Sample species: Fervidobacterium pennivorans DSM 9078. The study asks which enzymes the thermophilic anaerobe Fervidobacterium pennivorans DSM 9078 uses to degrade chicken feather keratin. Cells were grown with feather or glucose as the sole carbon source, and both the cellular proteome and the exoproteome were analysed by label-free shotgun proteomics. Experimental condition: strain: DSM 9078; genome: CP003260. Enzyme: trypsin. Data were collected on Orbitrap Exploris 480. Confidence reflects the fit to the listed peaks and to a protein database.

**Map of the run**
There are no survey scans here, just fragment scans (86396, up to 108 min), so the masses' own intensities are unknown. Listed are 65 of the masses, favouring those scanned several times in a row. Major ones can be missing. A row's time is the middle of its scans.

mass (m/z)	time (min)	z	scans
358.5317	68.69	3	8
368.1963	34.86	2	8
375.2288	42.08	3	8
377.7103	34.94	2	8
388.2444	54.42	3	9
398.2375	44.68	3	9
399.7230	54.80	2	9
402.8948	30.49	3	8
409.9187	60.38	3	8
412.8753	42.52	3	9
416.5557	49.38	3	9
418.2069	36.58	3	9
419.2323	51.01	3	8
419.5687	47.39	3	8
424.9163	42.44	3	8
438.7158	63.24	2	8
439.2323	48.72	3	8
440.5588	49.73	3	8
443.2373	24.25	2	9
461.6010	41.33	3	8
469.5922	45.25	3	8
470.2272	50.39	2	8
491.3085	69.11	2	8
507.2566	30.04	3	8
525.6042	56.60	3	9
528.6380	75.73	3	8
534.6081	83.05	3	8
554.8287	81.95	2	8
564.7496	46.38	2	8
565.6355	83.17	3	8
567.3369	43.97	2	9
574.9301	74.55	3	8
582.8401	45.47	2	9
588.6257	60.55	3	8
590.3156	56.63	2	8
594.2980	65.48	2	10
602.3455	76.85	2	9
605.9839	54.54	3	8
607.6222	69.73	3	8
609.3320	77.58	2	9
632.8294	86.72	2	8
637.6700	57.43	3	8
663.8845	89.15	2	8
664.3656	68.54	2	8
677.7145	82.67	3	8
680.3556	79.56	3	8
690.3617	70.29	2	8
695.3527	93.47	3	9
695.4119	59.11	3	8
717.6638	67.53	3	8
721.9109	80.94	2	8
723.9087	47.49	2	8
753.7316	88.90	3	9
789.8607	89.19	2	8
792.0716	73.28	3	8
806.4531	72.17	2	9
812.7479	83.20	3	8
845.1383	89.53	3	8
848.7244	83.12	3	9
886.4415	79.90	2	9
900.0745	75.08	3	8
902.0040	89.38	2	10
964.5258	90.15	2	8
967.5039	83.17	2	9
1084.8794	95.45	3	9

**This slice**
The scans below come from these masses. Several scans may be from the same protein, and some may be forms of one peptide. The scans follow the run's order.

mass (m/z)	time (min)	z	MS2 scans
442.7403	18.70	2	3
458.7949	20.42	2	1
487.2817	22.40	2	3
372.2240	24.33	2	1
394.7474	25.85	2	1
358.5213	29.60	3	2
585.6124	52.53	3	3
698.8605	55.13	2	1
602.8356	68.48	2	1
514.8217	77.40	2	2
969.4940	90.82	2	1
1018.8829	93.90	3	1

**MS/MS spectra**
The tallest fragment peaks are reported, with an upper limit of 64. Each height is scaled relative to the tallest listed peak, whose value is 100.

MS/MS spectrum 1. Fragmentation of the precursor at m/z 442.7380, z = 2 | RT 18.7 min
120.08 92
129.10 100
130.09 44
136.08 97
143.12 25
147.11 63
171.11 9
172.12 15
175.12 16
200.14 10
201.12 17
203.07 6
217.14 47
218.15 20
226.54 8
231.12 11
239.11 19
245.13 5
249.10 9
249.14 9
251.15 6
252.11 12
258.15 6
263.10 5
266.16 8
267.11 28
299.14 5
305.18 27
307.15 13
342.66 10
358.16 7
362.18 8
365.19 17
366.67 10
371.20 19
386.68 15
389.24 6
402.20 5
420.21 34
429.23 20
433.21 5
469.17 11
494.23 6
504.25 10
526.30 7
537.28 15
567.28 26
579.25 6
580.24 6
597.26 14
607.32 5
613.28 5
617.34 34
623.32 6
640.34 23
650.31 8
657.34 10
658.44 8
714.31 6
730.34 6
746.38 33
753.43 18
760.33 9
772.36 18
Identified fragments: y1 +K at 147.11; y3 +LE at 389.24; y4 +H at 526.30; y5 +N at 640.34; y6 +L at 753.43; b2 +ML at 245.13; y1-H2O at 129.10; y1-NH3 at 130.09; y2-H2O at 258.15; y5-NH3 at 623.32; a2 at 217.14
Proposed peptide: MLNHLEK, very strong
Another precursor seems to contribute: KHESDYFDSAK/3 at m/z 442.87, with y2 at 218.15; b2 at 266.16; y3 at 305.18; y4 at 420.21; y5 at 567.28; b5 at 597.26; y6 at 730.34; b6 at 760.33

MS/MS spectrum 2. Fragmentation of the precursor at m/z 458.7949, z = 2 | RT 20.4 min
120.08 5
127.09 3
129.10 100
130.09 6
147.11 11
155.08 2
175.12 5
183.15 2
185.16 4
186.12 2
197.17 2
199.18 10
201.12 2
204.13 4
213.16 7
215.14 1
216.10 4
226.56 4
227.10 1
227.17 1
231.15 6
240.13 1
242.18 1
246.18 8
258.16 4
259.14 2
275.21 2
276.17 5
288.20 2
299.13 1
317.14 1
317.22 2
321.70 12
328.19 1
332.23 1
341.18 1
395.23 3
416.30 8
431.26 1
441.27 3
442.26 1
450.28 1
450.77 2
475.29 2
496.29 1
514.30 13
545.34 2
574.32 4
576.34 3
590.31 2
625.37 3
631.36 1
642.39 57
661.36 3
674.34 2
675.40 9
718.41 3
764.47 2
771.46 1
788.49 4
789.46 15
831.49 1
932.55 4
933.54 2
Identified fragments: no assignments
Proposed peptide: not identified
A peptide near this m/z would explain some peaks: LISQTIKDEAKK/3 at m/z 458.60, with y1 at 147.11; b2 at 227.17; y2 at 275.21; y4 at 475.29; y5 at 590.31; y6 at 718.41; y7 at 831.49; y8 at 932.55

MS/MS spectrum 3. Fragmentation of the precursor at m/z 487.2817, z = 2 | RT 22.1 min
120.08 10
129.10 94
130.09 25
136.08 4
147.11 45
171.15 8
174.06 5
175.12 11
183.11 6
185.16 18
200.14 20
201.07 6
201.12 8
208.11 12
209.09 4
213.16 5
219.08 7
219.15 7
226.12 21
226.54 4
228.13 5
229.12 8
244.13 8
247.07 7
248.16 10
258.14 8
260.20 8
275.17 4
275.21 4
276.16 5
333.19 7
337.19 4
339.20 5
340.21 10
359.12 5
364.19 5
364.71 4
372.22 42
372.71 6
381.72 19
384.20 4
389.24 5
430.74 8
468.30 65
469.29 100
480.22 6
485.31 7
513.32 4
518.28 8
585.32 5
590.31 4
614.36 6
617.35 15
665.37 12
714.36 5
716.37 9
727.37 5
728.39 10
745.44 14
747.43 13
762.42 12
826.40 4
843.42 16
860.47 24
Identified fragments: y1 +K at 147.11; y2 +E at 276.16; y3 +L at 389.24; y4 +E at 518.28; y5 +V at 617.35; y6 +K at 745.44; y7 +D at 860.47; y7 2+ at 430.74; b2 +ID at 229.12; b5 +KVE at 585.32; y1-H2O at 129.10; y1-NH3 at 130.09; y2-H2O at 258.14; y6-NH3 2+ at 364.71; b3-H2O at 339.20; a2 at 201.12
Proposed peptide: IDKVELEK, very strong
Another precursor seems to contribute: MDNELPQK/2 at m/z 487.73, with b2 at 247.07; y2 at 275.17; y3 at 372.22; y4 at 485.31; y6 at 728.39; y7 at 843.42

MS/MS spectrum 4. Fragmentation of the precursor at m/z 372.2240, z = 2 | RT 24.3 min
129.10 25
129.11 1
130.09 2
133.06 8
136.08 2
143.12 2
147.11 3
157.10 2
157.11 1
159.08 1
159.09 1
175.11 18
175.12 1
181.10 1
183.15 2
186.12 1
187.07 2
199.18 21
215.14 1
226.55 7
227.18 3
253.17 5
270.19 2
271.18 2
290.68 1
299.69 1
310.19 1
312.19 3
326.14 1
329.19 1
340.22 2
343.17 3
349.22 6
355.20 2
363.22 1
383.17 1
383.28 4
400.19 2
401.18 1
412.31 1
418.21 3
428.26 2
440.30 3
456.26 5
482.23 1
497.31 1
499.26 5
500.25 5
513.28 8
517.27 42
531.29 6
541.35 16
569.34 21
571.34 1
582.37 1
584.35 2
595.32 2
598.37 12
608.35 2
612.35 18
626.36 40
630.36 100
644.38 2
Identified fragments: y2 +GV at 175.11; y5 +RGE at 517.27; y6 +L at 630.36; b2 +IL at 227.18; b3 +R at 383.28; b4 +G at 440.30; b5 +E at 569.34; b6 +G at 626.36; y2-H2O at 157.10; y5-H2O at 499.26; y5-NH3 at 500.25; y6-H2O at 612.35; b6-H2O at 608.35; a2 at 199.18; a5 at 541.35; a6 at 598.37; precursor-H2O 2+ at 363.22; int(GE-CO) at 159.08; int(GE) at 187.07; int(LR) at 270.19; int(RGEG) at 400.19; int(LRGE) at 456.26; Imm-R at 129.11
Proposed peptide: ILRGEGV, very strong

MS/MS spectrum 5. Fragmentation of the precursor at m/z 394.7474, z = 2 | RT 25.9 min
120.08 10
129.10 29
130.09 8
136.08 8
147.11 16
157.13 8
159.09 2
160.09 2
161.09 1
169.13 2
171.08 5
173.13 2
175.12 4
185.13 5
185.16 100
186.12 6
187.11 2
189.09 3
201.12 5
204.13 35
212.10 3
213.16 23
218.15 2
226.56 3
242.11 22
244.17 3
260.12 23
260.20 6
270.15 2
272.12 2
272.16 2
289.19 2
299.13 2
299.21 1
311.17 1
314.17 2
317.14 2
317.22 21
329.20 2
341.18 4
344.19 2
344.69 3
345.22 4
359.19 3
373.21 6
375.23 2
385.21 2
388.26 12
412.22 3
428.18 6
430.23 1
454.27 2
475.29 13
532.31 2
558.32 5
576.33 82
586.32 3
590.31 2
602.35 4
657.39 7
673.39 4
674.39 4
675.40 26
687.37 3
Identified fragments: y1 +K at 147.11; y2 +G at 204.13; y3 +L at 317.22; y4 +A at 388.26; y5 +S at 475.29; y6 +T at 576.33; y7 +V at 675.40; b2 +IV at 213.16; y1-H2O at 129.10; y1-NH3 at 130.09; y2-H2O at 186.12; y2-NH3 at 187.11; y3-H2O at 299.21; y6-H2O at 558.32; y7-H2O at 657.39; y7-H2O 2+ at 329.20; b5-H2O at 454.27; a2 at 185.16; int(AL-CO) at 157.13; int(TS-CO) at 161.09; int(TS-H2O) at 171.08; int(VT-CO) at 173.13; int(AL) at 185.13; int(TS) at 189.09; int(VT) at 201.12; int(TSA-H2O) at 242.11; int(TSA) at 260.12; int(SAL) at 272.16; int(VTSA) at 359.19; int(TSAL) at 373.21
Proposed peptide: IVTSALGK, very strong

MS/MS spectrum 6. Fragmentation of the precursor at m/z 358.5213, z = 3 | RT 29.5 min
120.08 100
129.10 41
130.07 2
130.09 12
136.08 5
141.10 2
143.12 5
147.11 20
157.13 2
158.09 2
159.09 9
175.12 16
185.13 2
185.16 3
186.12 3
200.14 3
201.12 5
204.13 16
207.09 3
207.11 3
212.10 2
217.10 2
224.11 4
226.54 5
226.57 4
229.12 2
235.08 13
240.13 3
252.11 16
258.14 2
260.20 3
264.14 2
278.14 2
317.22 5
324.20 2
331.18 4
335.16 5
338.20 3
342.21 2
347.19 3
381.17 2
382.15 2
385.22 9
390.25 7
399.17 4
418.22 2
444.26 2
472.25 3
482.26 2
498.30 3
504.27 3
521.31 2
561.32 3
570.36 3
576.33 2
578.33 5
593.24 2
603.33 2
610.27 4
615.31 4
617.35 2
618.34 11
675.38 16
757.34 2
Identified fragments: y1 +K at 147.11; y2 +G at 204.13; y3 +I at 317.22; y5 +GF at 521.31; y6 +G at 578.33; y7 +P at 675.38; y7 2+ at 338.20; b3 +FNH at 399.17; b6 +PGG at 610.27; b7 +F at 757.34; y1-H2O at 129.10; y1-NH3 at 130.09; y2-H2O at 186.12; b3-H2O at 381.17; b3-NH3 at 382.15; b6-NH3 at 593.24; int(PGG) at 212.10; int(NH-CO) at 224.11; int(NH) at 252.11; int(PGGFI) at 472.25; Imm-F at 120.08
Proposed peptide: FNHPGGFIGK, very strong

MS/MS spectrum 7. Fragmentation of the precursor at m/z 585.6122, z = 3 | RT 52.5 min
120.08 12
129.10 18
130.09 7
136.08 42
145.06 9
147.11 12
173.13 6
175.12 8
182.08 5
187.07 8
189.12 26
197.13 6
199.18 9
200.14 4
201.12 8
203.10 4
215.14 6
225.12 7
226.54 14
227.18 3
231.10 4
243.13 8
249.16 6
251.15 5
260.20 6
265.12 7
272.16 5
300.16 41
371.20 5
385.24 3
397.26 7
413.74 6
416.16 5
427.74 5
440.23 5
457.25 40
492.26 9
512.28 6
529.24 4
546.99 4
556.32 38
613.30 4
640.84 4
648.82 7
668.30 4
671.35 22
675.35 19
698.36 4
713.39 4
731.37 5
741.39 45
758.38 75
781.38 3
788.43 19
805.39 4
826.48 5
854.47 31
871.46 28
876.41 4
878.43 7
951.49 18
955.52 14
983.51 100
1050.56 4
Identified fragments: y1 +K at 147.11; y2 +L at 260.20; y3 +H at 397.26; y4 +D at 512.28; y5 +Y at 675.35; y6 +L at 788.43; y7 +Y at 951.49; y8 +V at 1050.56; b2 +SG at 145.06; y1-H2O at 129.10; y1-NH3 at 130.09; Imm-Y at 136.08
Proposed peptide: SGNTEESVYLYDHLK, very strong

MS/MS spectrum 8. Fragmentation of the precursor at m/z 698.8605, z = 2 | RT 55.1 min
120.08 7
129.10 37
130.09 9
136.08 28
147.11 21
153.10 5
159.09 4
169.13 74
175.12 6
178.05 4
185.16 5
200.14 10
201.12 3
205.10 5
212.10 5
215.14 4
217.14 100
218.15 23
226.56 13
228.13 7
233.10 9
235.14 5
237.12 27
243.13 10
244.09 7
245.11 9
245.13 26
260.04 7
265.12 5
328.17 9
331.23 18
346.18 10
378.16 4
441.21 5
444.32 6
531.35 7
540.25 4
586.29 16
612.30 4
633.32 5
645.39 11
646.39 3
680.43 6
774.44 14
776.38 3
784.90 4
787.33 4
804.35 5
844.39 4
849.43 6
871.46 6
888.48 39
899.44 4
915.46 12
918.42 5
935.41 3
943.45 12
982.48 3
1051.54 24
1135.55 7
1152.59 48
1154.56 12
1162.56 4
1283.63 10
Identified fragments: y1 +K at 147.11; y2 +A at 218.15; y3 +L at 331.23; y4 +I at 444.32; y5 +S at 531.35; y6 +N at 645.39; y7 +E at 774.44; y8 +N at 888.48; y9 +Y at 1051.54; y10 +T at 1152.59; y11 +M at 1283.63; b2 +IM at 245.13; b3 +T at 346.18; y1-H2O at 129.10; y1-NH3 at 130.09; y2-H2O at 200.14; y2-NH3 at 201.12; y8-NH3 at 871.46; y10-NH3 at 1135.55; y11-H2O 2+ at 633.32; b3-H2O at 328.17; a2 at 217.14; int(MT-CO) at 205.10; int(MT) at 233.10; int(TY-CO) at 237.12; int(NE) at 244.09; int(TY) at 265.12; Imm-Y at 136.08
Proposed peptide: IMTYNENSILAK, very strong

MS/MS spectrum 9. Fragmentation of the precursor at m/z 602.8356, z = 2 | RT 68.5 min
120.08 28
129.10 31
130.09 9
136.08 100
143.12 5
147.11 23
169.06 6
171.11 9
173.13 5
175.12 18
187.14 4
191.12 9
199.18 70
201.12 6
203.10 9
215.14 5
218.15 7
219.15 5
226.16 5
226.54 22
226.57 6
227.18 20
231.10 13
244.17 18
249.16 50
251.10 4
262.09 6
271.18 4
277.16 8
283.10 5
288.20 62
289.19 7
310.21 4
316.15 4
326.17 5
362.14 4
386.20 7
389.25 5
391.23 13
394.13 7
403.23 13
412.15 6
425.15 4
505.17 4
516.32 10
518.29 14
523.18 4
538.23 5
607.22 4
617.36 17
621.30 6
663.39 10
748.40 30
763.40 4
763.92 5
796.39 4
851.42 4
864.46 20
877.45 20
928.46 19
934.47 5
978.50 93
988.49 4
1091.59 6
Identified fragments: y1 +R at 175.12; y2 +I at 288.20; y3 +T at 389.25; y4 +E at 518.29; y5 +V at 617.36; y6 +M at 748.40; y7 +E at 877.45; y8 +T at 978.50; y9 +I at 1091.59; b2 +LI at 227.18; y2-NH3 at 271.18; b3-H2O at 310.21; a2 at 199.18; int(TEM) at 362.14
Proposed peptide: LITEMVETIR, very strong

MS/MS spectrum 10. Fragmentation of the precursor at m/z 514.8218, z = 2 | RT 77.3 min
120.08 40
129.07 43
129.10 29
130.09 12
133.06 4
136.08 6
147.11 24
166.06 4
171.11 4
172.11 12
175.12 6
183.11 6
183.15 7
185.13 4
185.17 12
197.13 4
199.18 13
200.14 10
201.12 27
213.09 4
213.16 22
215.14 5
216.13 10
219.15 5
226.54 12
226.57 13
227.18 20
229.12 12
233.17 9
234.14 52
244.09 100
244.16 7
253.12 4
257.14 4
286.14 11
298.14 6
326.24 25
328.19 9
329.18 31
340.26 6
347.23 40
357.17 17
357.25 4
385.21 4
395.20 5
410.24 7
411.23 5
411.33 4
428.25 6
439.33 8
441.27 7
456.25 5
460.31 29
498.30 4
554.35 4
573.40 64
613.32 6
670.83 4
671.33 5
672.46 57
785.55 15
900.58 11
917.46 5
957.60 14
Identified fragments: y1 +K at 147.11; y2 +S at 234.14; y3 +L at 347.23; y4 +L at 460.31; y5 +L at 573.40; y6 +V at 672.46; y7 +L at 785.55; y8 +D at 900.58; y9 +G at 957.60; b2 +AG at 129.07; b3 +D at 244.09; b4 +L at 357.17; b5 +V at 456.25; y1-H2O at 129.10; y1-NH3 at 130.09; y2-H2O at 216.13; a4 at 329.18; a5 at 428.25; int(LS-H2O) at 183.11; int(LV-CO) at 185.17; int(LL-CO) at 199.18; int(LS) at 201.12; int(LV) at 213.16; int(LL) at 227.18; int(DL) at 229.12; int(GDL) at 286.14; int(LVL) at 326.24; int(DLV) at 328.19; int(LLL) at 340.26; int(GDLV) at 385.21; int(LVLL) at 439.33; int(DLVL) at 441.27
Proposed peptide: AGDLVLLLSK, very strong

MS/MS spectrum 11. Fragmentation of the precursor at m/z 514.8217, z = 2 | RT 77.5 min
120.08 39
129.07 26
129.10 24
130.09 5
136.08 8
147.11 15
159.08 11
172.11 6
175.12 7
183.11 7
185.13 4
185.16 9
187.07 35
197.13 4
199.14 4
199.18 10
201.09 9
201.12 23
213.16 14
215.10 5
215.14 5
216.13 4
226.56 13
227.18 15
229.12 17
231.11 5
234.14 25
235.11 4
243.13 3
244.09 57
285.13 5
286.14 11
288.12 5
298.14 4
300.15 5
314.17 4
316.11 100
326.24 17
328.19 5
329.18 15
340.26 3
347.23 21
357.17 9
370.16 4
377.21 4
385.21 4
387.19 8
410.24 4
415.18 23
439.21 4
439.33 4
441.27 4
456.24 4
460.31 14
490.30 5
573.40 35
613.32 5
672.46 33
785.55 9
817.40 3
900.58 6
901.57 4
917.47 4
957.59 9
The same precursor as scan 10 and at about the same time. The peaks in common include that scan's y2, y3, y4, y5, y6, y7, y8 and y9.
Identified fragments: y1 +K at 147.11; y2 +S at 234.14; y3 +L at 347.23; y4 +L at 460.31; y5 +L at 573.40; y6 +V at 672.46; y7 +L at 785.55; y8 +D at 900.58; y9 +G at 957.59; b2 +AG at 129.07; b3 +D at 244.09; b4 +L at 357.17; b5 +V at 456.24; y1-H2O at 129.10; y1-NH3 at 130.09; y2-H2O at 216.13; a4 at 329.18; int(GDL) at 286.14; int(LVL) at 326.24; int(DLV) at 328.19; int(LLL) at 340.26; int(GDLV) at 385.21; int(LVLL) at 439.33; int(DLVL) at 441.27
Proposed peptide: AGDLVLLLSK, very strong

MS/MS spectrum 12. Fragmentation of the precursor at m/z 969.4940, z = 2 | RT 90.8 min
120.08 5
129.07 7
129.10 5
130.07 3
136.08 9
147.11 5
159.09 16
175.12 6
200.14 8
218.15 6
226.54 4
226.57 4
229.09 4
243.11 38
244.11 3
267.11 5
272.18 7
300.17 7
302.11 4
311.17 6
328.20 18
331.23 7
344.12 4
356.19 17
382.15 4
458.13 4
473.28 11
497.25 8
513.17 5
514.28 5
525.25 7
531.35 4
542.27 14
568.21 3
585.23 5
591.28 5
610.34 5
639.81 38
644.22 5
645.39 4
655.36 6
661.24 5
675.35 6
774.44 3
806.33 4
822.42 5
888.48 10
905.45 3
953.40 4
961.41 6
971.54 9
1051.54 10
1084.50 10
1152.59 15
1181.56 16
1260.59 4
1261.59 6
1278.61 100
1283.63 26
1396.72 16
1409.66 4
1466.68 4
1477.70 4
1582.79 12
Relative to scan 8, this peptide measures about 541.27 Da heavier. The peaks in common include that scan's y3, y5, y6, y7, y8, y9, y10 and y11.
Identified fragments: y1 +K at 147.11; y2 +A at 218.15; y3 +L at 331.23; y5 +SI at 531.35; y6 +N at 645.39; y7 +E at 774.44; y8 +N at 888.48; y9 +Y at 1051.54; y10 +T at 1152.59; y11 +M at 1283.63; y12 +I at 1396.72; y13 +W at 1582.79; y15 2+ +NI at 905.45; b2 +GA at 129.07; b3 +N at 243.11; b4 +I at 356.19; b5 +W at 542.27; b6 +I at 655.36; y1-H2O at 129.10; y2-H2O at 200.14; b5-NH3 at 525.25; a4 at 328.20; a5 at 514.28; Imm-Y at 136.08; Imm-W at 159.09
Proposed peptide: GANIWIMTYNENSILAK, very strong
Another precursor seems to contribute: WDGNGMPPDFFSDINAR/2 at m/z 969.92, with y1 at 175.12; b2 at 302.11; y4 at 473.28; b6 at 661.24; y6 at 675.35; y9 at 1084.50; y10 at 1181.56; y11 at 1278.61; y12 at 1409.66; y13 at 1466.68

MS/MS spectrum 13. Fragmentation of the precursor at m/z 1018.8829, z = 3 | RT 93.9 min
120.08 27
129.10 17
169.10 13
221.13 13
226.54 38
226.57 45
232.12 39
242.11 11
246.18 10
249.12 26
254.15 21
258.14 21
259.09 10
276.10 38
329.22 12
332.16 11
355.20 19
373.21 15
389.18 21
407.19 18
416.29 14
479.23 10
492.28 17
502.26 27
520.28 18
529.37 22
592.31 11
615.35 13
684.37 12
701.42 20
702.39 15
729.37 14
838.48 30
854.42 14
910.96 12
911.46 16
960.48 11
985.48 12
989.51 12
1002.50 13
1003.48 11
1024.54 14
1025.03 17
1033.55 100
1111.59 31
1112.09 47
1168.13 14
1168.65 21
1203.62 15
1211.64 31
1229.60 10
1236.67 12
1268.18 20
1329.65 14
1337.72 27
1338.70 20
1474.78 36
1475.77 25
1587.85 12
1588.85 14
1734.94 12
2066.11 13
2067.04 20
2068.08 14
Identified fragments: y2 +VK at 246.18; y4 +GI at 416.29; y5 +L at 529.37; y7 +GD at 701.42; y8 +H at 838.48; y12 at 1236.67; y13 +T at 1337.72; y14 +H at 1474.78; y15 +L at 1587.85; y16 +F at 1734.94; y19 +PAY at 2066.11; y19 2+ at 1033.55; y21 2+ +GV at 1111.59; y22 2+ +L at 1168.13; y23 2+ +S at 1211.64; y24 2+ +I at 1268.18; b2 +FT at 249.12; b4 +GT at 407.19; b5 +L at 520.28; y1-H2O at 129.10; y14-NH3 2+ at 729.37; y19-H2O 2+ at 1024.54; y19-NH3 2+ at 1025.03; b4-H2O at 389.18; b5-H2O at 502.26; b6-H2O at 615.35; b7-H2O at 702.39; a2 at 221.13; int(PA) at 169.10; int(GVP) at 254.15; int(SLG) at 258.14; int(PAY) at 332.16; int(TGTL) at 373.21; int(PAYF) at 479.23; int(PAYFL) at 592.31; Imm-F at 120.08; y21 2+ 13C at 1112.09; y15 13C at 1588.85
Proposed peptide: FTGTLISLGVPAYFLHTNNAVHGDLGIVK, very strong

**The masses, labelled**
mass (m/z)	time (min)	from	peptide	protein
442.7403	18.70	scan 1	MLNHLEK	Sugar phosphate isomerase involved in capsule formation (H9UEH0)
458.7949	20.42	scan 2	no label	-
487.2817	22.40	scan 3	IDKVELEK	Sugar phosphate isomerase involved in capsule formation (H9UEH0)
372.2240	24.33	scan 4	ILRGEGV	Sugar phosphate isomerase involved in capsule formation (H9UEH0)
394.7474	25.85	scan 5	IVTSALGK	Sugar phosphate isomerase involved in capsule formation (H9UEH0)
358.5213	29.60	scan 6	FNHPGGFIGK	Sugar phosphate isomerase involved in capsule formation (H9UEH0)
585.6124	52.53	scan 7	SGNTEESVYLYDHLK	Sugar phosphate isomerase involved in capsule formation (H9UEH0)
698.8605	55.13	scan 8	IMTYNENSILAK	Sugar phosphate isomerase involved in capsule formation (H9UEH0)
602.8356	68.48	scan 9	LITEMVETIR	Sugar phosphate isomerase involved in capsule formation (H9UEH0)
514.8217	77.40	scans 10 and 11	AGDLVLLLSK	Sugar phosphate isomerase involved in capsule formation (H9UEH0)
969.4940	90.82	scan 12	GANIWIMTYNENSILAK	Sugar phosphate isomerase involved in capsule formation (H9UEH0)
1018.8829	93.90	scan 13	FTGTLISLGVPAYFLHTNNAVHGDLGIVK	Sugar phosphate isomerase involved in capsule formation (H9UEH0)

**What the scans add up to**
- Scans 1, 3, 4, 5, 6, 7, 8, 9, 10, 11, 12 and 13: 11 peptides of Sugar phosphate isomerase involved in capsule formation (Ferpe_1863, H9UEH0). These scans cover residues 1-7, 19-36, 41-48, 56-109, 112-128 and 180-196 of its 196 residues.